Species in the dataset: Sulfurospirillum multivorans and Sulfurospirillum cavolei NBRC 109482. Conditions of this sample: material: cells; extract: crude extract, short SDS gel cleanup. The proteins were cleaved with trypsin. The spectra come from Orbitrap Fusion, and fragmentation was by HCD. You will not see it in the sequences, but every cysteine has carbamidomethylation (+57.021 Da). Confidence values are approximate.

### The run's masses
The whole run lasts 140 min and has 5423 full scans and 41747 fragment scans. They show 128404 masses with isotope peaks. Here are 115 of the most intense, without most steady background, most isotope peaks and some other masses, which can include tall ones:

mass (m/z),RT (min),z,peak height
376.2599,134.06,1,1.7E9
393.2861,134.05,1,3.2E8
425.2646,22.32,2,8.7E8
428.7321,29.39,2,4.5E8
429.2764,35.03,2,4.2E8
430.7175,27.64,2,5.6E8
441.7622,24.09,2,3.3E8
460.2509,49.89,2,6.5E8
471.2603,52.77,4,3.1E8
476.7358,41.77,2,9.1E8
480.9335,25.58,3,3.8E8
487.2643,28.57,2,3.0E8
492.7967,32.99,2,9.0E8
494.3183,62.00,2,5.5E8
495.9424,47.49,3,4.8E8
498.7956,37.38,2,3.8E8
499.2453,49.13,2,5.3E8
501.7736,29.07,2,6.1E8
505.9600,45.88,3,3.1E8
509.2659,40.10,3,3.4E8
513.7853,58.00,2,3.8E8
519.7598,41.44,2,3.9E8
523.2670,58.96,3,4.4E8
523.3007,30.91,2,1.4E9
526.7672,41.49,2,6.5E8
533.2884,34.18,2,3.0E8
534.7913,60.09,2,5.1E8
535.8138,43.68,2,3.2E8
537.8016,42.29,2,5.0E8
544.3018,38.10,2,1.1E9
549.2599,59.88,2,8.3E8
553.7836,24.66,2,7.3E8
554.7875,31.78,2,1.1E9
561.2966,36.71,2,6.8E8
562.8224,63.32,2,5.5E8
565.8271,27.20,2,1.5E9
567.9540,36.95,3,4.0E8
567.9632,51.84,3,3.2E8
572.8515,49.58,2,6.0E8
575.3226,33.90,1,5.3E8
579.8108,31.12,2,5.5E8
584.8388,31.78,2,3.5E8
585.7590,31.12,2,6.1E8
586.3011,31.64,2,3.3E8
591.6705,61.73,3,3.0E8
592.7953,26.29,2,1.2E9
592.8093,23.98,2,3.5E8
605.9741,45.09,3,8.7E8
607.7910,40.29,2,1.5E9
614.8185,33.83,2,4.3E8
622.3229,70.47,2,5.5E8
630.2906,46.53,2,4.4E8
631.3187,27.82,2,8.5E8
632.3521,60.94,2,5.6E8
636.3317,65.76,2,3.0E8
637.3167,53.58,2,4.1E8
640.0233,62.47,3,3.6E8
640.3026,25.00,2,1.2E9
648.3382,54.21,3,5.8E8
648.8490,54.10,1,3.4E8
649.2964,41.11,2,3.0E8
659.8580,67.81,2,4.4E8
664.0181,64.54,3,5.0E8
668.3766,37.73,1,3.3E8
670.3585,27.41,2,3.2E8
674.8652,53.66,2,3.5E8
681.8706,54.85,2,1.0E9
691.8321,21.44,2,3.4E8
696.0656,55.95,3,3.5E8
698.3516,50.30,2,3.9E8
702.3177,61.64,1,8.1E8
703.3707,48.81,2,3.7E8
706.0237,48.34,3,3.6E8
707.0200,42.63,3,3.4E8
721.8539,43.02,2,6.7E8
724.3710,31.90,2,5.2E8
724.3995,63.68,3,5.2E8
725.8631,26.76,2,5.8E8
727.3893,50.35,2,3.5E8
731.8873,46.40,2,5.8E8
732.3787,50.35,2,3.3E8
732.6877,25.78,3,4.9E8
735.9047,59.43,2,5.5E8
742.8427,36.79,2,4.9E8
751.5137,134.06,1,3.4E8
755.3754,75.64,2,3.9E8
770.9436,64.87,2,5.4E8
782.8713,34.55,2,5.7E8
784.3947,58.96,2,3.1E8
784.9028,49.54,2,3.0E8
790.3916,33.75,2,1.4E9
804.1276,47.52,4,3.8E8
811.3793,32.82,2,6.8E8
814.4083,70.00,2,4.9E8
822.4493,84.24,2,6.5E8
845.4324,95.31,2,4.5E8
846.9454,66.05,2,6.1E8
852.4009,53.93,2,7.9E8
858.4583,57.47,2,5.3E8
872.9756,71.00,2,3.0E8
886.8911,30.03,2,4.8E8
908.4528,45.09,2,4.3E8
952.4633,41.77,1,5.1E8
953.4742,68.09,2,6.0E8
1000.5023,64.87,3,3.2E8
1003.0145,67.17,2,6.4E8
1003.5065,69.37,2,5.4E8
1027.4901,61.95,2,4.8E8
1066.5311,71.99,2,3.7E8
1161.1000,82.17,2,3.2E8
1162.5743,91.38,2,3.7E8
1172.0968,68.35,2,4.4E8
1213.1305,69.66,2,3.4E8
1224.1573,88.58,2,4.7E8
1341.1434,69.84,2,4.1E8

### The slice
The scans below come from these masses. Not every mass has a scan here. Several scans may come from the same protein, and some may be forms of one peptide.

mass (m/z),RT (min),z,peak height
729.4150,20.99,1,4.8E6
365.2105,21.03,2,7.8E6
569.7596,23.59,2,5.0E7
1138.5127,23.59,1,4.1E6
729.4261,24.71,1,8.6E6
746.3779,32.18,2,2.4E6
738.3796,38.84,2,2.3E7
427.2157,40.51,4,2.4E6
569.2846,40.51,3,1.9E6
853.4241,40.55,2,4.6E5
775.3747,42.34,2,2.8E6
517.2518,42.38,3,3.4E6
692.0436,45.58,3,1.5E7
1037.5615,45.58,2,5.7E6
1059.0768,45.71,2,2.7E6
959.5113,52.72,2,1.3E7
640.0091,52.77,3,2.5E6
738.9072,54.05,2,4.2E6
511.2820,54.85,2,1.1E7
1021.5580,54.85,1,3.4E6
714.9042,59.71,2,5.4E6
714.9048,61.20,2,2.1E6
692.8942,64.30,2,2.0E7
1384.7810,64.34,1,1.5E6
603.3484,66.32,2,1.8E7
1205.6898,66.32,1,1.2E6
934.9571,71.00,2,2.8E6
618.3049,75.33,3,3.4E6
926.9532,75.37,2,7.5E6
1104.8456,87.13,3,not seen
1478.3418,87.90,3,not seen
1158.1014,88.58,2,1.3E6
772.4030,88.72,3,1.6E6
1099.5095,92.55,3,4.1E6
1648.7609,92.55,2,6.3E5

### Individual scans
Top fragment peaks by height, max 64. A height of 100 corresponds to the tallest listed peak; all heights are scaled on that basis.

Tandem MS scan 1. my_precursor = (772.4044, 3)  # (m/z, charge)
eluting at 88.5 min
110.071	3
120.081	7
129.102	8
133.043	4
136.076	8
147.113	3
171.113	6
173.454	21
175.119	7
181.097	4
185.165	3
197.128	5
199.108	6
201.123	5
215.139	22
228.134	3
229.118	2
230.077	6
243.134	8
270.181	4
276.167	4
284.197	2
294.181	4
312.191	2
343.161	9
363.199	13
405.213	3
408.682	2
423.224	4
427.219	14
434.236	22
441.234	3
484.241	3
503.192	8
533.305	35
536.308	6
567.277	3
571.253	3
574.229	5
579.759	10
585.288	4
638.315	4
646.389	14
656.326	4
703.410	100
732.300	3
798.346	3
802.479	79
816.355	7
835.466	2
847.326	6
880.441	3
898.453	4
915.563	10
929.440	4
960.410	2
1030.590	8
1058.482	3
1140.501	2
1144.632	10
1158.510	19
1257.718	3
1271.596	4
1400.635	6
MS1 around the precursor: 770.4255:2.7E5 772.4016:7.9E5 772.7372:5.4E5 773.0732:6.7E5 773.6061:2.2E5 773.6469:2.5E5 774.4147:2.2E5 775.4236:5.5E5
Fragment matches:
175.119  y1 +R
276.167  y2 +T
363.199  y3 +S
434.236  y4 +A
533.305  y5 +V
646.389  y6 +I
703.410  y7 +G
802.479  y8 +V
915.563  y9 +I
1030.590  y10 +D
1144.632  y11 +N
1257.718  y12 +L
243.134  b2 +EI
441.234  b4 +PT
898.453  b9
1058.482  b10 +C
1400.635  b13 +LND
423.224  b4-H2O
536.308  b5-H2O
880.441  b9-H2O
215.139  a2
312.191  a3
171.113  internal GI
181.097  internal PT-H2O
199.108  internal PT
201.123  internal ID-CO
228.134  internal LN
229.118  internal ID
230.077  internal ND
270.181  internal IVG
284.197  internal IVA
343.161  internal LND
427.219  internal PTID
484.241  internal PTIDG
503.192  internal CLND
585.288  internal PTIDGT
133.043  immonium C(cam)
Possible peptides:
  EIPTIDGTACLNDIVGIVASTR: 0.99

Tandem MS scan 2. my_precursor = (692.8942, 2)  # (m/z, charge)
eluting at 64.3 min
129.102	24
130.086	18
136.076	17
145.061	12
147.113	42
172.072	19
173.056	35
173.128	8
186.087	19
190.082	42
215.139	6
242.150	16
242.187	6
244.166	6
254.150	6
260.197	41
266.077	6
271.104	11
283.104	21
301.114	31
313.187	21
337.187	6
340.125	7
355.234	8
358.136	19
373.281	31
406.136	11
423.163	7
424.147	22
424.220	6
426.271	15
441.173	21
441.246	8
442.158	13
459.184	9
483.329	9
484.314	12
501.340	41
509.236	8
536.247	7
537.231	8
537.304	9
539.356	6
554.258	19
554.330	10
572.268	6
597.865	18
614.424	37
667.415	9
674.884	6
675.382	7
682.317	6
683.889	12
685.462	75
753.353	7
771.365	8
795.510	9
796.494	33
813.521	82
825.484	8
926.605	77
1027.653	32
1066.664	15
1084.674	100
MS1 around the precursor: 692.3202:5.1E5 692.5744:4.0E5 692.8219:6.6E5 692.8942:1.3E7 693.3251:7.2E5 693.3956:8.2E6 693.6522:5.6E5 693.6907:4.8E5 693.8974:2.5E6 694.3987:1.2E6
Fragment matches:
147.113  y1 +K
260.197  y2 +L
373.281  y3 +I
501.340  y4 +Q
614.424  y5 +L
685.462  y6 +A
813.521  y7 +Q
926.605  y8 +L
1027.653  y9 +T
1084.674  y10 +G
173.056  b2 +DG
301.114  b3 +Q
358.136  b4 +G
459.184  b5 +T
572.268  b6 +L
771.365  b8 +QA
129.102  y1-H2O
130.086  y1-NH3
242.187  y2-H2O
483.329  y4-H2O
484.314  y4-NH3
796.494  y7-NH3
1066.664  y10-H2O
597.865  y11-H2O^2
283.104  b3-H2O
340.125  b4-H2O
441.173  b5-H2O
442.158  b5-NH3
554.258  b6-H2O
682.317  b7-H2O
753.353  b8-H2O
145.061  a2
683.889  prec-H2O^2
186.087  internal GQ
215.139  internal TL
242.150  internal LQ
313.187  internal LQA
355.234  internal LQI
426.271  internal LQAL
441.246  internal QALQ
Possible peptides:
  DGQGTLQALQILK: 0.99

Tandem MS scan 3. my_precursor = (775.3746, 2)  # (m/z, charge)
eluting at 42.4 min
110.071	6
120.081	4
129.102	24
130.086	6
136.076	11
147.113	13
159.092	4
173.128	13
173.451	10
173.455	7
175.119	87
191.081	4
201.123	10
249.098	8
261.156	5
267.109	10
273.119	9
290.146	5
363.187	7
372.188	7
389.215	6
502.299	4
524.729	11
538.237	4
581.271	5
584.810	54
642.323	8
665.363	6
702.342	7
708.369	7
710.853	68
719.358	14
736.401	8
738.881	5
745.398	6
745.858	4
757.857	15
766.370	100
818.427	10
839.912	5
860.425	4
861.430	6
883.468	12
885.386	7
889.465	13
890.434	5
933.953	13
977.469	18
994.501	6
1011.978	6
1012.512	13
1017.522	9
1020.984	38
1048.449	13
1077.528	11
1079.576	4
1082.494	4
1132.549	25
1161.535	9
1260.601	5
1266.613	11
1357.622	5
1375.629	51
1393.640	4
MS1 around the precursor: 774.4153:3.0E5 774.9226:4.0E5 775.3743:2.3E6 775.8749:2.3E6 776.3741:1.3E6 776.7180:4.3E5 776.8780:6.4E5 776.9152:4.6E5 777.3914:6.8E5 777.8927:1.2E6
Fragment matches:
175.119  y1 +R
290.146  y2 +D
389.215  y3 +V
502.299  y4 +I
665.363  y5 +Y
736.401  y6 +A
883.468  y7 +F
1012.512  y8 +E
584.810  y9^2 +R
642.323  y10^2 +D
710.853  y11^2 +H
267.109  b2 +EH
538.237  b4 +DR
885.386  b7 +EFA
1048.449  b8 +Y
524.729  b8^2
1161.535  b9 +I
581.271  b9^2
1260.601  b10 +V
1375.629  b11 +D
273.119  y2-NH3
372.188  y3-NH3
994.501  y8-H2O
1266.613  y10-NH3
702.342  y11-NH3^2
249.098  b2-H2O
1357.622  b11-H2O
766.370  prec-H2O^2
110.071  immonium H
120.081  immonium F
136.076  immonium Y
Possible peptides:
  EHDREFAYIVDR: 0.99

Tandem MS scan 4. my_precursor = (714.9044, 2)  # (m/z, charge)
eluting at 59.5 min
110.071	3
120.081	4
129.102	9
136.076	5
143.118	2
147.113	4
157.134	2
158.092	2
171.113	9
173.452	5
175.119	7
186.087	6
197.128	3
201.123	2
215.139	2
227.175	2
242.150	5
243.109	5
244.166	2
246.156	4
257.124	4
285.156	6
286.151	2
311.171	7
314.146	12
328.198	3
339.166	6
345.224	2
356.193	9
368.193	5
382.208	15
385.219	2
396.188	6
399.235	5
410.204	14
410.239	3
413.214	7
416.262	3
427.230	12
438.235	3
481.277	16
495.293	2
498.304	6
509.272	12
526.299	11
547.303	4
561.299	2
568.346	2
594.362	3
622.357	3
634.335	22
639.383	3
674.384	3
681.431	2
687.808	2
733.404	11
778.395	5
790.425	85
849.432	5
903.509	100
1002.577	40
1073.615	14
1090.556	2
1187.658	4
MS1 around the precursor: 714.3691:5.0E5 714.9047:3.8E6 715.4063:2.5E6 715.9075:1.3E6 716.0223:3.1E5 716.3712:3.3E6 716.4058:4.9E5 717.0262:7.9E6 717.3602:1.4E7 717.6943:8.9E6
Fragment matches:
175.119  y1 +R
246.156  y2 +A
345.224  y3 +V
416.262  y4 +A
547.303  y5 +M
634.335  y6 +S
733.404  y7 +V
790.425  y8 +G
903.509  y9 +L
1002.577  y10 +V
1073.615  y11 +A
1187.658  y12 +N
171.113  b2 +LG
242.150  b3 +A
356.193  b4 +N
427.230  b5 +A
526.299  b6 +V
639.383  b7 +L
158.092  y1-NH3
328.198  y3-NH3
399.235  y4-NH3
339.166  b4-NH3
410.204  b5-NH3
509.272  b6-NH3
622.357  b7-NH3
143.118  a2
498.304  a6
186.087  internal AN
243.109  internal GAN
257.124  internal ANA
285.156  internal NAV
314.146  internal GANA
Possible peptides:
  LGANAVLGVSMAVAR: 0.99

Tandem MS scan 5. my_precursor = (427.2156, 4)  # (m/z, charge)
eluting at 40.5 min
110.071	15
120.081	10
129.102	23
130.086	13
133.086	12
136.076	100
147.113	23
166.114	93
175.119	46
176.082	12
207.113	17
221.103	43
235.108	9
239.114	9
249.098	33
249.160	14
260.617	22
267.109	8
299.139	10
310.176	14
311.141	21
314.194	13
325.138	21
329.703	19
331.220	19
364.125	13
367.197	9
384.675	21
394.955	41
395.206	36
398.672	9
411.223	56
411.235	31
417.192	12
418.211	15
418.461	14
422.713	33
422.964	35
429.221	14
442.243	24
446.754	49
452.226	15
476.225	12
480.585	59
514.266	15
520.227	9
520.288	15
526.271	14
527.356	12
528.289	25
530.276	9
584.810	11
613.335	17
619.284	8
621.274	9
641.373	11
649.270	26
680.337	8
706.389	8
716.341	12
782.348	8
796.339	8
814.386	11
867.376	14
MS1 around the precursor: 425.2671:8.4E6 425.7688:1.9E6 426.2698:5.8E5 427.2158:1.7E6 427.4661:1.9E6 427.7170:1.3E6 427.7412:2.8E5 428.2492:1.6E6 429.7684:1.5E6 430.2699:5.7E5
Fragment matches:
175.119  y1 +R
331.220  y2 +R
166.114  y2^2
329.703  y5^2 +IVD
411.235  y6^2 +Y
446.754  y7^2 +A
520.288  y8^2 +F
584.810  y9^2 +E
442.243  y10^3 +R
480.585  y11^3 +D
526.271  y12^3 +H
394.955  y12^4
267.109  b2 +EH
314.194  y2-NH3
429.221  y3-NH3
528.289  y4-NH3
641.373  y5-NH3
249.098  b2-H2O
364.125  b3-H2O
520.227  b4-H2O
260.617  b4-H2O^2
649.270  b5-H2O
325.138  b5-H2O^2
796.339  b6-H2O
398.672  b6-H2O^2
867.376  b7-H2O
239.114  a2
422.713  prec-H2O^4
422.964  prec-NH3^4
207.113  internal AY-CO
235.108  internal AY
110.071  immonium H
120.081  immonium F
136.076  immonium Y
395.206  y12^4 isotope
Possible peptides:
  EHDREFAYIVDRR: 0.99
Probably co-isolated: RMEIADIYNR, 3+, precursor 427.55. Ions: b3 417.192, y3 452.226, b4 530.276, y5 680.337, b6 716.341

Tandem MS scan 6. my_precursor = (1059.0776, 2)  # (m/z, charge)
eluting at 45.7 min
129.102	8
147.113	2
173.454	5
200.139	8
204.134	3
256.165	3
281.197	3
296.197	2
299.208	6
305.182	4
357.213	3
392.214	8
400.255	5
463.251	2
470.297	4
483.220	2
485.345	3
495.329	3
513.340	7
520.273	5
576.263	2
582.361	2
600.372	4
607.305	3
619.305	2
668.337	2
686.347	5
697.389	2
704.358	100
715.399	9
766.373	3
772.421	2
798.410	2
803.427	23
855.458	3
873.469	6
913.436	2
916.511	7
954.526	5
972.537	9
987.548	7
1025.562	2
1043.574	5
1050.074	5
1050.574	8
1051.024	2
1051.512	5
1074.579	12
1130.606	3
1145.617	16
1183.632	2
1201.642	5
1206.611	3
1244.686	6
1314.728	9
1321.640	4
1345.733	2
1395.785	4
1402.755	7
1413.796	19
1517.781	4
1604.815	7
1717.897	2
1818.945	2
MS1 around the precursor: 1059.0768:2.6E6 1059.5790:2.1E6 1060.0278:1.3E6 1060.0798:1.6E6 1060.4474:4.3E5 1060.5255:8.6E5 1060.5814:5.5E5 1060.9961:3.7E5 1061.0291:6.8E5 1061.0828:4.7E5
Fragment matches:
147.113  y1 +K
204.134  y2 +G
305.182  y3 +T
392.214  y4 +S
463.251  y5 +A
520.273  y6 +G
607.305  y7 +S
704.358  y8 +P
803.427  y9 +V
916.511  y10 +I
987.548  y11 +A
1074.579  y12 +S
1145.617  y13 +A
1244.686  y14 +V
1345.733  y15 +T
1402.755  y16 +G
1517.781  y17 +D
1604.815  y18 +S
1717.897  y19 +L
1818.945  y20 +T
200.139  b2 +AK
299.208  b3 +V
400.255  b4 +T
513.340  b5 +L
600.372  b6 +S
715.399  b7 +D
772.421  b8 +G
873.469  b9 +T
972.537  b10 +V
1043.574  b11 +A
1130.606  b12 +S
1201.642  b13 +A
1314.728  b14 +I
1413.796  b15 +V
129.102  y1-H2O
686.347  y8-H2O
281.197  b3-H2O
495.329  b5-H2O
582.361  b6-H2O
697.389  b7-H2O
855.458  b9-H2O
954.526  b10-H2O
1025.562  b11-H2O
1183.632  b13-H2O
1395.785  b15-H2O
485.345  a5
1050.074  prec-H2O^2
1050.574  prec-H2O^2 isotope
Possible peptides:
  AKVTLSDGTVASAIVPSGASTGK: 0.99
Probably co-isolated: KDQQANIDANAALFNSAEAK, 2+, precursor 1060.03. Ions: y6 619.305, y7 766.373, b7 798.410, b8 913.436, y12 1206.611, y13 1321.640

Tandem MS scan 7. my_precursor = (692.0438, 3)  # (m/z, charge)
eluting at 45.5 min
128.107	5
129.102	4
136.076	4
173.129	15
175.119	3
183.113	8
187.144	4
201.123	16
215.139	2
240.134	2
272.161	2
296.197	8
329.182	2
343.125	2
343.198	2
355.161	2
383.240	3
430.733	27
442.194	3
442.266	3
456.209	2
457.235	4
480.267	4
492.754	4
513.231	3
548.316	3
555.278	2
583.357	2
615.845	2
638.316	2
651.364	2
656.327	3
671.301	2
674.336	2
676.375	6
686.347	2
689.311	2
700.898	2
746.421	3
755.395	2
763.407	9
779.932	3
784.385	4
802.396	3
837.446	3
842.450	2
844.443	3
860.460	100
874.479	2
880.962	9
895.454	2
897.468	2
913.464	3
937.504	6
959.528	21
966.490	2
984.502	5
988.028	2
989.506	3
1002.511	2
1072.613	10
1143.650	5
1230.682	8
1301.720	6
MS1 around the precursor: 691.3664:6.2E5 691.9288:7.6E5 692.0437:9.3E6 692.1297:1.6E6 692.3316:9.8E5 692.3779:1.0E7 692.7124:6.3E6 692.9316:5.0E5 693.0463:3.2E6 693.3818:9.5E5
Fragment matches:
175.119  y1 +R
548.316  y5
676.375  y7 +GA
763.407  y8 +S
860.460  y9 +P
430.733  y9^2
959.528  y10 +V
480.267  y10^2
1072.613  y11 +I
1143.650  y12 +A
1230.682  y13 +S
615.845  y13^2
1301.720  y14 +A
651.364  y14^2
700.898  y15^2 +V
779.932  y17^2 +GT
837.446  y18^2 +D
880.962  y19^2 +S
937.504  y20^2 +L
988.028  y21^2 +T
201.123  b2 +VT
674.336  b7
844.443  b9 +VA
1002.511  b11 +SA
842.450  y9-H2O
183.113  b2-H2O
296.197  b3-H2O
555.278  b6-H2O
656.327  b7-H2O
755.395  b8-H2O
913.464  b10-H2O
984.502  b11-H2O
173.129  a2
187.144  internal TL-CO
215.139  internal TL
272.161  internal TVA
329.182  internal GTVA
343.198  internal ASAI
Possible peptides:
  VTLSDGTVASAIVPSGASTGKR: 0.99

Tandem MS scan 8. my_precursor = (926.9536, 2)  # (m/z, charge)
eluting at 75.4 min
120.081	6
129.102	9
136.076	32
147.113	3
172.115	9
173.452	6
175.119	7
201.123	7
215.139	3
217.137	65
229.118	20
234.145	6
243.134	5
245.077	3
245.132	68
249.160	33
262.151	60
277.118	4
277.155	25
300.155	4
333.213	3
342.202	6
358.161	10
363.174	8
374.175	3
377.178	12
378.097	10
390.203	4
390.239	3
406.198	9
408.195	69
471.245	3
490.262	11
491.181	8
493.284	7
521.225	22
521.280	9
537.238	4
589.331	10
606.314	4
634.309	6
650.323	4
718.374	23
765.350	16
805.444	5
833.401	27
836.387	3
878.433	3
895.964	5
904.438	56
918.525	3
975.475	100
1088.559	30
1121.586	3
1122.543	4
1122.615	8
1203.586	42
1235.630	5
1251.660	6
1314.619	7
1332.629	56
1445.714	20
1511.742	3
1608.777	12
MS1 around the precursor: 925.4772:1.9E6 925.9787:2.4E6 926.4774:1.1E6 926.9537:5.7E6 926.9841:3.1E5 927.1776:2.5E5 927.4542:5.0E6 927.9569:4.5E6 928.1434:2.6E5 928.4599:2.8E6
Fragment matches:
175.119  y1 +R
262.151  y2 +S
377.178  y3 +D
490.262  y4 +L
589.331  y5 +V
718.374  y6 +E
833.401  y7 +D
904.438  y8 +A
975.475  y9 +A
1088.559  y10 +I
1203.586  y11 +D
1332.629  y12 +E
1445.714  y13 +I
1608.777  y14 +Y
245.132  b2 +MI
408.195  b3 +Y
521.280  b4 +I
650.323  b5 +E
765.350  b6 +D
878.433  b7 +I
1314.619  y12-H2O
217.137  a2
493.284  a4
201.123  internal DI-CO
215.139  internal IE-CO
229.118  internal DI
243.134  internal IE
245.077  internal ED
249.160  internal IY-CO
277.155  internal IY
300.155  internal DIA
342.202  internal EVL
358.161  internal IED
390.239  internal IYI
406.198  internal YIE
471.245  internal IEDI
521.225  internal YIED
136.076  immonium Y
Possible peptides:
  MIYIEDIAADEVLDSR: 0.99

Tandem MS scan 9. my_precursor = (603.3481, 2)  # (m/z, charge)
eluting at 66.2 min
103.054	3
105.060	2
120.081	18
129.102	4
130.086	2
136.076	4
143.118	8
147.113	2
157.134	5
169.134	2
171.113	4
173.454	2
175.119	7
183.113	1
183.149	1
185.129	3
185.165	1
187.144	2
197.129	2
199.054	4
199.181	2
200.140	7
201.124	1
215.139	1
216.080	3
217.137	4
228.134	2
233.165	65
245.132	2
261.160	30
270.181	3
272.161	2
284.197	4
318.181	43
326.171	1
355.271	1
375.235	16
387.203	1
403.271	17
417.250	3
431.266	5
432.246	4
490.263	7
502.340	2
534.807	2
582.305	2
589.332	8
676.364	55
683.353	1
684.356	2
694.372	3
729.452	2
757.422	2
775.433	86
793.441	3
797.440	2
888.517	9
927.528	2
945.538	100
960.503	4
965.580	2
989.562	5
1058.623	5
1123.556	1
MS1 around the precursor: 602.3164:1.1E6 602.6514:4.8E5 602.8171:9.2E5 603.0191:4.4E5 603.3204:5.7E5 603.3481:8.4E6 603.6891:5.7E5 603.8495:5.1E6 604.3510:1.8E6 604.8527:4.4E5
Fragment matches:
175.119  y1 +R
375.235  y3 +SL
490.263  y4 +D
589.332  y5 +V
676.364  y6 +S
775.433  y7 +V
888.517  y8 +I
945.538  y9 +G
1058.623  y10 +L
261.160  b2 +FL
318.181  b3 +G
431.266  b4 +I
757.422  y7-H2O
927.528  y9-H2O
233.165  a2
403.271  a4
143.118  internal LG-CO
171.113  internal LG
183.113  internal SL-H2O
201.124  internal SL
270.181  internal GIV
284.197  internal LGI
120.081  immonium F
Possible peptides:
  FLGIVSVDSLR: 0.99

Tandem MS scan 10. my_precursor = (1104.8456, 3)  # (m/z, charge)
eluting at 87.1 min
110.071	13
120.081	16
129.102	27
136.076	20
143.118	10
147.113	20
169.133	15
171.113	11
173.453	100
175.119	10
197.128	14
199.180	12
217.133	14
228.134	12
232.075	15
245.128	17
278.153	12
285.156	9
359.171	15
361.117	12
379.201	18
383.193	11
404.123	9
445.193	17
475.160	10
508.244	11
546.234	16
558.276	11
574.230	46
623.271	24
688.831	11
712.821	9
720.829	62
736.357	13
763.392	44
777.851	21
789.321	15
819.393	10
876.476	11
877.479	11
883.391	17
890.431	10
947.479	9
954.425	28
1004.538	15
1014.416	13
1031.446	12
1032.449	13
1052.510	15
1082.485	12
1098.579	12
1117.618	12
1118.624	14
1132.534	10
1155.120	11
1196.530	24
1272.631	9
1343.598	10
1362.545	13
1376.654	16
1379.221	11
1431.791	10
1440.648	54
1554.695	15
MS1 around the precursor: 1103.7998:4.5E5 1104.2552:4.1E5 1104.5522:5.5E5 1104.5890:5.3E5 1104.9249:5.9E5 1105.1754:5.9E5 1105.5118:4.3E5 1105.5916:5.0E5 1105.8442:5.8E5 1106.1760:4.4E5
Fragment matches:
147.113  y1 +K
278.153  y2 +M
379.201  y3 +T
508.244  y4 +E
623.271  y5 +D
736.357  y6 +I
883.391  y7 +M(+15.99)
954.425  y8 +A
1082.485  y9 +Q
1196.530  y10 +N
1343.598  y11 +F
1440.648  y12 +P
720.829  y12^2
1554.695  y13 +N
777.851  y13^2
232.075  b2 +AC
361.117  b3 +E
475.160  b4 +N
574.230  b5 +V
789.321  b7 +NT
1031.446  b9 +EI
1362.545  b12 +SDE
129.102  y1-H2O
819.393  y7-CH4SO
890.431  y8-CH4SO
1376.654  y12-CH4SO
688.831  y12-CH4SO^2
1132.534  y20-H2O^2
1014.416  b9-NH3
546.234  a5
143.118  internal IG-CO
171.113  internal IG
217.133  internal PF-CO
228.134  internal LN
245.128  internal PF
285.156  internal GLN
359.171  internal NPF
404.123  internal CEN
445.193  internal EISD
120.081  immonium F
1032.449  b9 isotope
Possible peptides:
  ACENVNTEISDELIGLNPFNQAM(+15.99)IDETMK: 0.99

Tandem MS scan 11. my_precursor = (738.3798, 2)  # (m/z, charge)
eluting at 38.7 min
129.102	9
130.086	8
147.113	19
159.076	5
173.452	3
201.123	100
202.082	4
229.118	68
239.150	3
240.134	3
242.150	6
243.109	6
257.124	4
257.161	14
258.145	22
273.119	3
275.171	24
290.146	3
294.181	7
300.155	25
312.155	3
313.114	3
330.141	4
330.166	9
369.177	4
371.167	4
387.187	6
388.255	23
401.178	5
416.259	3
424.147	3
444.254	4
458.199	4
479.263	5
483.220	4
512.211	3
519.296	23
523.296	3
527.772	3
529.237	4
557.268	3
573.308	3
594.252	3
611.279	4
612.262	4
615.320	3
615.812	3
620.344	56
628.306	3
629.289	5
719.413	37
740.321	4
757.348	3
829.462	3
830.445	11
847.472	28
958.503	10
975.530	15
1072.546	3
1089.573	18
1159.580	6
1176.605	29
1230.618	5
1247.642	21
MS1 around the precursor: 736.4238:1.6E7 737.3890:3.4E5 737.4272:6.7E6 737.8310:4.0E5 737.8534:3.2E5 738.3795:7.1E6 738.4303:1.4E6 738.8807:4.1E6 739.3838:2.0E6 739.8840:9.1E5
Fragment matches:
147.113  y1 +K
275.171  y2 +Q
388.255  y3 +I
519.296  y4 +M
620.344  y5 +T
719.413  y6 +V
847.472  y7 +Q
975.530  y8 +Q
1089.573  y9 +N
1176.605  y10 +S
1247.642  y11 +A
229.118  b2 +DI
300.155  b3 +A
387.187  b4 +S
629.289  b6 +NQ
757.348  b7 +Q
129.102  y1-H2O
130.086  y1-NH3
257.161  y2-H2O
258.145  y2-NH3
829.462  y7-H2O
830.445  y7-NH3
958.503  y8-NH3
479.263  y8-H2O^2
1072.546  y9-NH3
1159.580  y10-NH3
1230.618  y11-NH3
615.320  y11-H2O^2
615.812  y11-NH3^2
369.177  b4-H2O
483.220  b5-H2O
611.279  b6-H2O
612.262  b6-NH3
740.321  b7-NH3
201.123  a2
159.076  internal AS
202.082  internal SN
242.150  internal IQ
243.109  internal NQ
257.124  internal QQ
273.119  internal ASN
330.141  internal SNQ
371.167  internal NQQ
401.178  internal ASNQ
458.199  internal SNQQ
Possible peptides:
  DIASNQQVTMIQK: 0.99

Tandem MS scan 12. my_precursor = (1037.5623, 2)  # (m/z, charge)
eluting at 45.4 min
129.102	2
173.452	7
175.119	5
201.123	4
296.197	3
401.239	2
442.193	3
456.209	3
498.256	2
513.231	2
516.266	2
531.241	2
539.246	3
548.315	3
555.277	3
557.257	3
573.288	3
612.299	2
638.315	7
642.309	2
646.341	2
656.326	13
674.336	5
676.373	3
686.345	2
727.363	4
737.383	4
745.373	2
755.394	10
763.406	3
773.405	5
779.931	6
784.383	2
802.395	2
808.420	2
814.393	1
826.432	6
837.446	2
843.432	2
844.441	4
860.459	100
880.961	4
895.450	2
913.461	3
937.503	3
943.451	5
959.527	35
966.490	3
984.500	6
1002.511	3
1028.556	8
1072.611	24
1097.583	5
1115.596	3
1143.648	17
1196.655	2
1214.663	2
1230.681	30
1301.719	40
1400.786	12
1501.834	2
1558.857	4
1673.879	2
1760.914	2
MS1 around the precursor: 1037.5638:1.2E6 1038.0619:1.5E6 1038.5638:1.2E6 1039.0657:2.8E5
Same neutral mass as scan 7, at another charge and at about the same time. The peaks in common include scan 7's y11, y12, y13, y14, y17^2, y18^2, y19^2 and y20^2.
Fragment matches:
175.119  y1 +R
548.315  y5
676.373  y7 +GA
763.406  y8 +S
860.459  y9 +P
959.527  y10 +V
1072.611  y11 +I
1143.648  y12 +A
1230.681  y13 +S
1301.719  y14 +A
1400.786  y15 +V
1501.834  y16 +T
1558.857  y17 +G
779.931  y17^2
1673.879  y18 +D
837.446  y18^2
1760.914  y19 +S
880.961  y19^2
937.503  y20^2 +L
201.123  b2 +VT
401.239  b4 +LS
516.266  b5 +D
573.288  b6 +G
674.336  b7 +T
773.405  b8 +V
844.441  b9 +A
1002.511  b11 +SA
1115.596  b12 +I
1214.663  b13 +V
843.432  y9-NH3
296.197  b3-H2O
498.256  b5-H2O
555.277  b6-H2O
656.326  b7-H2O
755.394  b8-H2O
826.432  b9-H2O
913.461  b10-H2O
984.500  b11-H2O
1097.583  b12-H2O
1196.655  b13-H2O
646.341  a7
1028.556  prec-H2O^2
Possible peptides:
  VTLSDGTVASAIVPSGASTGKR: 0.99

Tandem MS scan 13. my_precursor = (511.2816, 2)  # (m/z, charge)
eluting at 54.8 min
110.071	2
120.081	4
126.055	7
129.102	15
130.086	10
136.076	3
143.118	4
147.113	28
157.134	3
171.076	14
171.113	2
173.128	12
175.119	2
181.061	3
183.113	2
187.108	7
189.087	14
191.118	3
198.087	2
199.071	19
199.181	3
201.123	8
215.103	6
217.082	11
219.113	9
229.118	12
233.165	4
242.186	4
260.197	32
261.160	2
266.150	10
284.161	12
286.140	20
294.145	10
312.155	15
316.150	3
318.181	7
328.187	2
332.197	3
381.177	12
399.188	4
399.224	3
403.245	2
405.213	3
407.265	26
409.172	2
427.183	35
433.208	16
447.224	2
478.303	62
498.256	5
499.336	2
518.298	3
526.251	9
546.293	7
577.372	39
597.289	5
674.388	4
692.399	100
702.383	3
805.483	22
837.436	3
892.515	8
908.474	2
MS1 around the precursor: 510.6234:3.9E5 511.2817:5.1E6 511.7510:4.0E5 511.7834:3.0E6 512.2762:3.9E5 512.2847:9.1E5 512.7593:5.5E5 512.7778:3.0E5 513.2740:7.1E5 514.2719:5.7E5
Fragment matches:
147.113  y1 +K
260.197  y2 +L
407.265  y3 +F
478.303  y4 +A
577.372  y5 +V
692.399  y6 +D
805.483  y7 +I
403.245  y7^2
892.515  y8 +S
217.082  b2 +ES
129.102  y1-H2O
130.086  y1-NH3
242.186  y2-H2O
674.388  y6-H2O
199.071  b2-H2O
312.155  b3-H2O
427.183  b4-H2O
526.251  b5-H2O
597.289  b6-H2O
189.087  a2
143.118  internal VA-CO
171.113  internal VA
173.128  internal SI-CO
183.113  internal SI-H2O
187.108  internal DV-CO
191.118  internal AF-CO
201.123  internal SI
215.103  internal DV
219.113  internal AF
229.118  internal ID
233.165  internal FL-CO
261.160  internal FL
286.140  internal DVA
316.150  internal SID
318.181  internal VAF
328.187  internal IDV
332.197  internal AFL
399.224  internal IDVA
433.208  internal DVAF
120.081  immonium F
Possible peptides:
  ESIDVAFLK: 0.99

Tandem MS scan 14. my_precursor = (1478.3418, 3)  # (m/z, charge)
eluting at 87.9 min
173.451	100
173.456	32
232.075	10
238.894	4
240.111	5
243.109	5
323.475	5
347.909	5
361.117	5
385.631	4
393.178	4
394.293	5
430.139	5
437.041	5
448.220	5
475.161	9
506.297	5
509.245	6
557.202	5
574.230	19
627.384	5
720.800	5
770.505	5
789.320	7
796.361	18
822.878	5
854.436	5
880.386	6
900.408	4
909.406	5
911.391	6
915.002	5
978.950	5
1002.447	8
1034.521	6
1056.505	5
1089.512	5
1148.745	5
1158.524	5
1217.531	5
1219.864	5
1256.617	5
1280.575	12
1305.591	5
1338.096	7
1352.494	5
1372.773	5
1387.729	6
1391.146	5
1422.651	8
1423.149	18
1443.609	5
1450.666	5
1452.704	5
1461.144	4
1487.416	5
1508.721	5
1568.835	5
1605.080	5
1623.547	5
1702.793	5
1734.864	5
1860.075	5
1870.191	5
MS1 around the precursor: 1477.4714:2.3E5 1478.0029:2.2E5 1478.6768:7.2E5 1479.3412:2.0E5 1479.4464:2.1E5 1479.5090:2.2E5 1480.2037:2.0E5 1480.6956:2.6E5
Fragment matches:
509.245  y4
796.361  y7 +GTE
911.391  y8 +D
1158.524  y20^2
1280.575  y22^2 +PF
1422.651  y25^2 +GLN
232.075  b2 +AC
361.117  b3 +E
475.161  b4 +N
574.230  b5 +V
789.320  b7 +NT
557.202  b5-NH3
1423.149  y25^2 isotope
Possible peptides:
  ACENVNTEISDELIGLNPFNQAMIDETM(+15.99)KNLDGTENYGR at M+1: 0.55
  ACENVNTEISDELIGLN(+0.98)PFNQAMIDETM(+15.99)KNLDGTENYGR: 0.25
  ACENVNTEISDELIGLNPFNQAMIDETM(+15.99)KN(+0.98)LDGTENYGR: 0.05

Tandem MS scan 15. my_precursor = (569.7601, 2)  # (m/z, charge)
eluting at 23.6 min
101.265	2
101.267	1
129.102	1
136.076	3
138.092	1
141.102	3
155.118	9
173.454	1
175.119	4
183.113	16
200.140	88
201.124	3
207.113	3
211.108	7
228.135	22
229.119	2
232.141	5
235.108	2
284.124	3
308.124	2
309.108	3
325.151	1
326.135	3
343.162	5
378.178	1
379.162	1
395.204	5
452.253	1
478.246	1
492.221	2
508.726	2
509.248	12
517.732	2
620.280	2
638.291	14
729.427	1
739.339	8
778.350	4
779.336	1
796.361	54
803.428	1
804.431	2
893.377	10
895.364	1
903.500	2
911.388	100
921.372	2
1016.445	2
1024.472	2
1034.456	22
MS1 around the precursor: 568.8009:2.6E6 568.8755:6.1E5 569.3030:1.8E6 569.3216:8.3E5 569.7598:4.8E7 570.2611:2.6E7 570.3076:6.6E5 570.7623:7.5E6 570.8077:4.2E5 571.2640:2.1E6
Fragment matches:
175.119  y1 +R
232.141  y2 +G
395.204  y3 +Y
509.248  y4 +N
638.291  y5 +E
739.339  y6 +T
796.361  y7 +G
911.388  y8 +D
1024.472  y9 +L
228.135  b2 +NL
343.162  b3 +D
378.178  y3-NH3
492.221  y4-NH3
620.280  y5-H2O
778.350  y7-H2O
779.336  y7-NH3
893.377  y8-H2O
211.108  b2-NH3
325.151  b3-H2O
326.135  b3-NH3
200.140  a2
201.124  internal LD-CO
229.119  internal LD
136.076  immonium Y
Possible peptides:
  NLDGTENYGR: 0.99

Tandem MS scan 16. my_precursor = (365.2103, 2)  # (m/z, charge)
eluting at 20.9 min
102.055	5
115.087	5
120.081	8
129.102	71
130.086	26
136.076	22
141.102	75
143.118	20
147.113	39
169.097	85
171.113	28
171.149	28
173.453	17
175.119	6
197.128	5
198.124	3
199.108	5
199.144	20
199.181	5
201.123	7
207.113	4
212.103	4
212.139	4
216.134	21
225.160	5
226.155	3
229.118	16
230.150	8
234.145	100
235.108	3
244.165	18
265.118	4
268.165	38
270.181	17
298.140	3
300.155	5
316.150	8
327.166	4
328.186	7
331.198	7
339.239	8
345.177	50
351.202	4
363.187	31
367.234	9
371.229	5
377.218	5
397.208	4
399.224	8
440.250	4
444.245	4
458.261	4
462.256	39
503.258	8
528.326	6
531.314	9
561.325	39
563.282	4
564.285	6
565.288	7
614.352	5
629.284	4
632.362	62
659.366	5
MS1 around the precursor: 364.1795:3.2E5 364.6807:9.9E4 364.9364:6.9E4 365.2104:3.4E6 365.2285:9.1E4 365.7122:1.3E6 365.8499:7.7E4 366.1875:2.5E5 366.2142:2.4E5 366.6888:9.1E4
Fragment matches:
147.113  y1 +K
244.165  y2 +P
331.198  y3 +S
399.224  b4
130.086  y1-NH3
226.155  y2-H2O
328.186  y6-NH3^2
565.288  b6-H2O
129.102  a2
371.229  a4
102.055  immonium E
Possible peptides:
  GVEISPK: 0.90

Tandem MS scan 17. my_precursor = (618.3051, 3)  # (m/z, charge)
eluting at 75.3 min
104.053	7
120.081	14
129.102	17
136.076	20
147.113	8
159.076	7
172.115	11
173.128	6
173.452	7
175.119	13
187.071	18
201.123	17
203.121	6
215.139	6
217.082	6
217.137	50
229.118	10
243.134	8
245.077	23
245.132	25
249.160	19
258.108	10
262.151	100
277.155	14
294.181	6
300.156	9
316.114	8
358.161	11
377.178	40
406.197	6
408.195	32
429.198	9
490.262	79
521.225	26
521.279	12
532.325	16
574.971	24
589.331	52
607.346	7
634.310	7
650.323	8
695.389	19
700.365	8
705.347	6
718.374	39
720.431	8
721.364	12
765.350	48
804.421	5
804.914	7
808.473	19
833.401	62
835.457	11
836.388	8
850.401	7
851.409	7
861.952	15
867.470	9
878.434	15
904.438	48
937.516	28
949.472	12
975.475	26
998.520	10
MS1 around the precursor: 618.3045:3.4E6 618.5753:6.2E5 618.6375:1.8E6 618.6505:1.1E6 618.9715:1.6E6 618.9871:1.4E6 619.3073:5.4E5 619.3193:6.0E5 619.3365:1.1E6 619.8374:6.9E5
Same neutral mass as scan 8, at another charge and at about the same time. The peaks in common include that scan's y2, y3, y4, y5, y6, y7, y8 and y9.
Fragment matches:
175.119  y1 +R
262.151  y2 +S
377.178  y3 +D
490.262  y4 +L
589.331  y5 +V
718.374  y6 +E
833.401  y7 +D
904.438  y8 +A
975.475  y9 +A
245.132  b2 +MI
408.195  b3 +Y
521.279  b4 +I
650.323  b5 +E
765.350  b6 +D
878.434  b7 +I
949.472  b8 +A
700.365  y6-H2O
217.137  a2
201.123  internal DI-CO
215.139  internal IE-CO
217.082  internal ED-CO
229.118  internal DI
243.134  internal IE
245.077  internal ED
249.160  internal IY-CO
258.108  internal AAD
277.155  internal IY
316.114  internal ADE
358.161  internal IED
406.197  internal YIE
521.225  internal YIED
104.053  immonium M
136.076  immonium Y
Possible peptides:
  MIYIEDIAADEVLDSR: 0.99
Probably co-isolated: DAIELYPFLR, 2+, precursor 618.84. Ions: b2 187.071, b3 300.156, b4 429.198, y4 532.325, y5 695.389, b6 705.347, y6 808.473, y7 937.516

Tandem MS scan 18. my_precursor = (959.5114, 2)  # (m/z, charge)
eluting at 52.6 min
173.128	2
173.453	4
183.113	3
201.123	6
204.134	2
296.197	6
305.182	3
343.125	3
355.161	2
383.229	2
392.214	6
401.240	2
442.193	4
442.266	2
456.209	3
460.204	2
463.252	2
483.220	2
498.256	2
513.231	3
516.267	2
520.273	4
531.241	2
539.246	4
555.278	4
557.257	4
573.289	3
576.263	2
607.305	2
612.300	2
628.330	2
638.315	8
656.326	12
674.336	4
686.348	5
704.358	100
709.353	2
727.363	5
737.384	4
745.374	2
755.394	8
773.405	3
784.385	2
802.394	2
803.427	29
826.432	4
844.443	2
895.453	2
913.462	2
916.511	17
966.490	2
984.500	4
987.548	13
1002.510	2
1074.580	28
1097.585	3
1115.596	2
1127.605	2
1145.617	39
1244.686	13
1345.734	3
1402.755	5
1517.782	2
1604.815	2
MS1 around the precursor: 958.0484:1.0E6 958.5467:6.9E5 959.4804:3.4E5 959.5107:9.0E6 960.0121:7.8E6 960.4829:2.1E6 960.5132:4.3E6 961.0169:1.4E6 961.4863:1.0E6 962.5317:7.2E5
Compared with scan 7, this peptide measures about 156.10 Da lighter. Shared peaks include scan 7's b2, b7, b9 and b11. Shifted by that mass: that scan's y5 to 392.214 (y4 here), y7 to 520.273 (y6 here), y8 to 607.305 (y7 here), y9 to 704.358 (y8 here), y10 to 803.427 (y9 here).
Fragment matches:
204.134  y2 +GK
305.182  y3 +T
392.214  y4 +S
463.252  y5 +A
520.273  y6 +G
607.305  y7 +S
704.358  y8 +P
803.427  y9 +V
916.511  y10 +I
987.548  y11 +A
1074.580  y12 +S
1145.617  y13 +A
1244.686  y14 +V
1345.734  y15 +T
1402.755  y16 +G
1517.782  y17 +D
1604.815  y18 +S
201.123  b2 +VT
401.240  b4 +LS
516.267  b5 +D
573.289  b6 +G
674.336  b7 +T
773.405  b8 +V
844.443  b9 +A
1002.510  b11 +SA
1115.596  b12 +I
686.348  y8-H2O
1127.605  y13-H2O
183.113  b2-H2O
296.197  b3-H2O
383.229  b4-H2O
498.256  b5-H2O
555.278  b6-H2O
656.326  b7-H2O
755.394  b8-H2O
826.432  b9-H2O
913.462  b10-H2O
984.500  b11-H2O
1097.585  b12-H2O
173.128  a2
Possible peptides:
  VTLSDGTVASAIVPSGASTGK: 0.99

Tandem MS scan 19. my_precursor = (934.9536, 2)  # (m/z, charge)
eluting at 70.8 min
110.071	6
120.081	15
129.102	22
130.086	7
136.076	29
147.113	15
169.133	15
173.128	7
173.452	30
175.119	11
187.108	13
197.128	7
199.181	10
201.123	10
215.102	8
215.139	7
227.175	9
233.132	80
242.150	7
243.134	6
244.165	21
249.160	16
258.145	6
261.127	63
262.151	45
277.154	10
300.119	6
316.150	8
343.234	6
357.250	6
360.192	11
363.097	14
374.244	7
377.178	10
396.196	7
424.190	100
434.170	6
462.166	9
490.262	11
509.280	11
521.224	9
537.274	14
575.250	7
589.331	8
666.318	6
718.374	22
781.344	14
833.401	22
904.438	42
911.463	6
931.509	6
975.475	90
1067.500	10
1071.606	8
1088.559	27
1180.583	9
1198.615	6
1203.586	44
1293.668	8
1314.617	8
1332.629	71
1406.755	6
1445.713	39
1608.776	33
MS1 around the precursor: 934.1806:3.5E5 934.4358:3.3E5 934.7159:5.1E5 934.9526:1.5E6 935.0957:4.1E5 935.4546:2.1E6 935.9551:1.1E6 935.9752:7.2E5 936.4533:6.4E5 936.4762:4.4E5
Relative to scan 17, this peptide measures about 16.00 Da heavier. Shared peaks include that scan's y2, y3, y4, y5, y6, y7, y8 and y9. Shifted by that mass: that scan's b2 to 261.127, b3 to 424.190, b4 to 537.274, b5 to 666.318, b6 to 781.344.
Fragment matches:
175.119  y1 +R
262.151  y2 +S
377.178  y3 +D
490.262  y4 +L
589.331  y5 +V
718.374  y6 +E
833.401  y7 +D
904.438  y8 +A
975.475  y9 +A
1088.559  y10 +I
1203.586  y11 +D
1332.629  y12 +E
1445.713  y13 +I
1608.776  y14 +Y
261.127  b2 +M(+15.99)I
424.190  b3 +Y
537.274  b4 +I
666.318  b5 +E
781.344  b6 +D
1314.617  y12-H2O
197.128  b2-CH4SO
360.192  b3-CH4SO
233.132  a2
396.196  a3
509.280  a4
215.139  internal IE-CO
243.134  internal IE
249.160  internal IY-CO
277.154  internal IY
316.150  internal LDS
521.224  internal YIED
136.076  immonium Y
Possible peptides:
  M(+15.99)IYIEDIAADEVLDSR: 0.99
Probably co-isolated: SCDVLLIDDTQFLSNK, 2+, precursor 934.46. Ions: y1 147.113, b3 363.097, b4 462.166, b5 575.250, y9 1067.500, y10 1180.583, y11 1293.668, y12 1406.755

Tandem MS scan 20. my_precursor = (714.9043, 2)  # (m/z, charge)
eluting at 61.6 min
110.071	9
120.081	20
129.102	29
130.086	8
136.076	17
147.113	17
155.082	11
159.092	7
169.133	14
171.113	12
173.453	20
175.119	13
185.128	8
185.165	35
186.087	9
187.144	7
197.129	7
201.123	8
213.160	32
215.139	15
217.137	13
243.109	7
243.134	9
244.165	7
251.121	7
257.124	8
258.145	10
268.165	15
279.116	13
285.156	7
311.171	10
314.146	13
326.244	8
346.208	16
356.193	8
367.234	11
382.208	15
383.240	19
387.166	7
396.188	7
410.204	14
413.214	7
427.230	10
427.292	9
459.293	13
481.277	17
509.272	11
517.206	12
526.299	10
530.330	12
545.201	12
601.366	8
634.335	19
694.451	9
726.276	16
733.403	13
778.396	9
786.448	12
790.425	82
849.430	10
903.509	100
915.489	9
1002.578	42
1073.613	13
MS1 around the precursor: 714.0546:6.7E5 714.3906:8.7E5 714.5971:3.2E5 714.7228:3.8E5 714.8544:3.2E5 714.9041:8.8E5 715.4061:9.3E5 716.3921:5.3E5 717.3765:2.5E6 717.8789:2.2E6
The same precursor as scan 4, but 2 min later. Shared peaks include that scan's b6, y1, y6, y7, y8, y9, y10 and y11.
Fragment matches:
175.119  y1 +R
634.335  y6
733.403  y7 +V
790.425  y8 +G
903.509  y9 +L
1002.578  y10 +V
1073.613  y11 +A
171.113  b2 +LG
356.193  b4 +AN
427.230  b5 +A
526.299  b6 +V
410.204  b5-NH3
509.272  b6-NH3
243.109  internal GAN
257.124  internal ANA
285.156  internal NAV
314.146  internal GANA
Possible peptides:
  LGANAVLGVSMAVAR: 0.99

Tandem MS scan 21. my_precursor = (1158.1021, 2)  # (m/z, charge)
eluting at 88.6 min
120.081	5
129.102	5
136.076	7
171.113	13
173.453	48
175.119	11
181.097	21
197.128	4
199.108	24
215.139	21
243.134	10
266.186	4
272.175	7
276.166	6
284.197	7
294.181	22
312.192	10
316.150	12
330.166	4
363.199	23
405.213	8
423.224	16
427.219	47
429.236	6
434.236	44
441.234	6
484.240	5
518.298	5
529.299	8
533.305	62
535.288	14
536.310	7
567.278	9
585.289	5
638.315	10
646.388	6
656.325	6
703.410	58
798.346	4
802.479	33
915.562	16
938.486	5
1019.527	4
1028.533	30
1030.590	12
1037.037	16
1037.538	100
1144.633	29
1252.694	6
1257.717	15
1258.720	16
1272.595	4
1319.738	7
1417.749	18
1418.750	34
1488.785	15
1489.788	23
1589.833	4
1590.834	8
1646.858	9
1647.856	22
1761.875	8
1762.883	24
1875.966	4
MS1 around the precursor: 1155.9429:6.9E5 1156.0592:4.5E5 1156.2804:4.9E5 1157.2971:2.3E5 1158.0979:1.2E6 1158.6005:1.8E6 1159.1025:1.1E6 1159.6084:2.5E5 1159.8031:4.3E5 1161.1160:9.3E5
The same neutral mass as scan 1, at another charge and at about the same time. Shared peaks include scan 1's y5, y6, y7, y8, y9, y10, y11 and y12.
Fragment matches:
175.119  y1 +R
276.166  y2 +T
363.199  y3 +S
434.236  y4 +A
533.305  y5 +V
646.388  y6 +I
703.410  y7 +G
802.479  y8 +V
915.562  y9 +I
1030.590  y10 +D
1144.633  y11 +N
1257.717  y12 +L
1417.749  y13 +C
1488.785  y14 +A
1589.833  y15 +T
1646.858  y16 +G
1761.875  y17 +D
1037.037  y20^2 +PTI
243.134  b2 +EI
441.234  b4 +PT
1028.533  y20-NH3^2
423.224  b4-H2O
536.310  b5-H2O
215.139  a2
312.192  a3
171.113  internal GI
181.097  internal PT-H2O
199.108  internal PT
284.197  internal IVA
330.166  internal TID
427.219  internal PTID
484.240  internal PTIDG
585.289  internal PTIDGT
1258.720  y12 isotope
1489.788  y14 isotope
1590.834  y15 isotope
Possible peptides:
  EIPTIDGTACLNDIVGIVASTR: 0.99

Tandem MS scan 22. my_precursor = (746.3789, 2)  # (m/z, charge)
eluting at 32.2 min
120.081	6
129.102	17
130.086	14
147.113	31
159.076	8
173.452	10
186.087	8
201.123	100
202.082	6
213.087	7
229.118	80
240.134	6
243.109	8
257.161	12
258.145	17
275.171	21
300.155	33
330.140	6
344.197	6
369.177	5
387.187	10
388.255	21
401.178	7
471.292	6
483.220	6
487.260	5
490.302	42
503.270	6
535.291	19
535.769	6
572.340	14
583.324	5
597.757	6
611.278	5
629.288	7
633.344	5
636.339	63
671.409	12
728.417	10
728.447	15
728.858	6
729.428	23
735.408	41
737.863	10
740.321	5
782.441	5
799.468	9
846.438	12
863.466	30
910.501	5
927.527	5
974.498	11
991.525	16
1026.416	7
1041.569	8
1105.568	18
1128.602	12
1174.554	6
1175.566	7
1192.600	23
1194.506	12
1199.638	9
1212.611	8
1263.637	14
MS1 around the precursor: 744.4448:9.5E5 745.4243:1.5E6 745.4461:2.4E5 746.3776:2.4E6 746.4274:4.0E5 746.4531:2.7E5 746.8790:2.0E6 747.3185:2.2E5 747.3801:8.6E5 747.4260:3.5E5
Against scan 11, this peptide measures about 16.00 Da heavier. The peaks in common include scan 11's b2, b3, b4, b6, y1, y2 and y3. Shifted by that mass: that scan's y4 to 535.291, y5 to 636.339, y6 to 735.408, y7 to 863.466, y8 to 991.525.
Fragment matches:
147.113  y1 +K
275.171  y2 +Q
388.255  y3 +I
535.291  y4 +M(+15.99)
636.339  y5 +T
735.408  y6 +V
863.466  y7 +Q
991.525  y8 +Q
1105.568  y9 +N
1192.600  y10 +S
1263.637  y11 +A
229.118  b2 +DI
300.155  b3 +A
387.187  b4 +S
629.288  b6 +NQ
129.102  y1-H2O
130.086  y1-NH3
257.161  y2-H2O
258.145  y2-NH3
471.292  y4-CH4SO
572.340  y5-CH4SO
671.409  y6-CH4SO
799.468  y7-CH4SO
846.438  y7-NH3
927.527  y8-CH4SO
974.498  y8-NH3
487.260  y8-H2O^2
1041.569  y9-CH4SO
1128.602  y10-CH4SO
1175.566  y10-NH3
1199.638  y11-CH4SO
369.177  b4-H2O
483.220  b5-H2O
611.278  b6-H2O
740.321  b7-NH3
201.123  a2
737.863  prec-NH3^2
159.076  internal AS
202.082  internal SN
243.109  internal NQ
330.140  internal SNQ
401.178  internal ASNQ
Possible peptides:
  DIASNQQVTM(+15.99)IQK: 0.99

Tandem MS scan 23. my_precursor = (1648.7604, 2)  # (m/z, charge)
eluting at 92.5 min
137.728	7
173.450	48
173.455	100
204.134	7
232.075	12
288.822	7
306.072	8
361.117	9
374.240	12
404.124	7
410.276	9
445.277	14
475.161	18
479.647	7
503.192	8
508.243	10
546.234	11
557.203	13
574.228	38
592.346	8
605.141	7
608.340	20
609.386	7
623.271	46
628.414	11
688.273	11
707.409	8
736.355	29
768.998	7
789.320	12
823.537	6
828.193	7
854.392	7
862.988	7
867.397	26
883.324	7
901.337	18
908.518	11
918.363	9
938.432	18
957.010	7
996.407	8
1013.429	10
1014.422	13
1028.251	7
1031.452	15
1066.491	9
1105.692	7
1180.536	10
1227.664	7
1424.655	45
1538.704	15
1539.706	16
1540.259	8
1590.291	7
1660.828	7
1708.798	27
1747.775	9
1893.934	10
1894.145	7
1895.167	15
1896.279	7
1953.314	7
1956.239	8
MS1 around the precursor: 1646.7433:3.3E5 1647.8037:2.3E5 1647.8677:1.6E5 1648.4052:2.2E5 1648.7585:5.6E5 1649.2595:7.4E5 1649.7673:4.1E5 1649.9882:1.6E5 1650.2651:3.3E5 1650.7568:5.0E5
Compared with scan 10, the neutral mass is about 16.01 Da lighter. Recurring here: scan 10's b3, b4, b5, b7, b9, y4, y5 and y6. Shifted by that mass: scan 10's y7 to 867.397, y8 to 938.432, y9 to 1066.491, y10 to 1180.536, y12 to 1424.655.
Fragment matches:
508.243  y4
623.271  y5 +D
736.355  y6 +I
867.397  y7 +M
938.432  y8 +A
1066.491  y9 +Q
1180.536  y10 +N
1424.655  y12 +PF
1538.704  y13 +N
1708.798  y15 +GL
232.075  b2 +AC
361.117  b3 +E
475.161  b4 +N
574.228  b5 +V
688.273  b6 +N
789.320  b7 +T
918.363  b8 +E
1031.452  b9 +I
557.203  b5-NH3
901.337  b8-NH3
1013.429  b9-H2O
1014.422  b9-NH3
546.234  a5
404.124  internal CEN
503.192  internal CENV
1539.706  y13 isotope
Possible peptides:
  ACENVNTEISDELIGLNPFNQAMIDETMK: 0.99

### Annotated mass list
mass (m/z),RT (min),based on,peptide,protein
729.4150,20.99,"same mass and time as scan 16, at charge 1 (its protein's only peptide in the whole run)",GVEISPK,DUF4198 domain-containing protein (A0A2D3WCK2) (rests on one peptide)
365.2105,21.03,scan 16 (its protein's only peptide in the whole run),GVEISPK,DUF4198 domain-containing protein (A0A2D3WCK2) (rests on one peptide)
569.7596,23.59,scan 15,NLDGTENYGR,eno
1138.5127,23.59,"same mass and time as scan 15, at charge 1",NLDGTENYGR,eno
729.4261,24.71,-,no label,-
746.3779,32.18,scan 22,DIASNQQVTM(+15.99)IQK,proV
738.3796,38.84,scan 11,DIASNQQVTMIQK,proV
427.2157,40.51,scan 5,EHDREFAYIVDRR,proV
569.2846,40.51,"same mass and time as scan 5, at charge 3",EHDREFAYIVDRR,proV
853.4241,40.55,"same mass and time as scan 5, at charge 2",EHDREFAYIVDRR,proV
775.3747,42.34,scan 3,EHDREFAYIVDR,proV
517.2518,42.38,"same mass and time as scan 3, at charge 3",EHDREFAYIVDR,proV
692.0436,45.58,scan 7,VTLSDGTVASAIVPSGASTGKR,eno
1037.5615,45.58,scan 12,VTLSDGTVASAIVPSGASTGKR,eno
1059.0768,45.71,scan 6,AKVTLSDGTVASAIVPSGASTGK,eno
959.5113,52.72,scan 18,VTLSDGTVASAIVPSGASTGK,eno
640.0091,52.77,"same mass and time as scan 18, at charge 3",VTLSDGTVASAIVPSGASTGK,eno
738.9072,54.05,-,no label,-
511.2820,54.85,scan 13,ESIDVAFLK,proV
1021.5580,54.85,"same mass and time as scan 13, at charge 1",ESIDVAFLK,proV
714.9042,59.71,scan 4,LGANAVLGVSMAVAR,eno
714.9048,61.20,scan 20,LGANAVLGVSMAVAR,eno
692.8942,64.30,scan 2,DGQGTLQALQILK,proV
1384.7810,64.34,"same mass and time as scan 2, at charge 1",DGQGTLQALQILK,proV
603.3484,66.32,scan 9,FLGIVSVDSLR,proV
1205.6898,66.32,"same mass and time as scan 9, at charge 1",FLGIVSVDSLR,proV
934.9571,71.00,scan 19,M(+15.99)IYIEDIAADEVLDSR,eno
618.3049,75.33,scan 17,MIYIEDIAADEVLDSR,eno
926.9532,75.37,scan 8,MIYIEDIAADEVLDSR,eno
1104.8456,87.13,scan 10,ACENVNTEISDELIGLNPFNQAM(+15.99)IDETMK,eno
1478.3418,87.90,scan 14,ACENVNTEISDELIGLNPFNQAMIDETM(+15.99)KNLDGTENYGR at M+1 (modification uncertain),eno
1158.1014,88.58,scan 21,EIPTIDGTACLNDIVGIVASTR,proV
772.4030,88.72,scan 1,EIPTIDGTACLNDIVGIVASTR,proV
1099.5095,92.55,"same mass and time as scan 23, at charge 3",ACENVNTEISDELIGLNPFNQAMIDETMK,eno
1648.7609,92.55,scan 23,ACENVNTEISDELIGLNPFNQAMIDETMK,eno

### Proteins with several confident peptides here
- Scans 1, 2, 3, 5, 9, 11, 13, 21 and 22: 7 peptides of L-proline glycine betaine ABC transport system ATP-binding protein ProV (proV, A0AA86AJD5). These scans cover residues 279-317, 320-330 and 336-366 of its 400 residues.
- Scans 4, 6, 7, 8, 10, 12, 14, 15, 17, 18, 19, 20 and 23: 8 peptides of Enolase (eno, A0AA86ARF9). These scans cover residues 1-16, 23-46 and 66-119 of its 423 residues.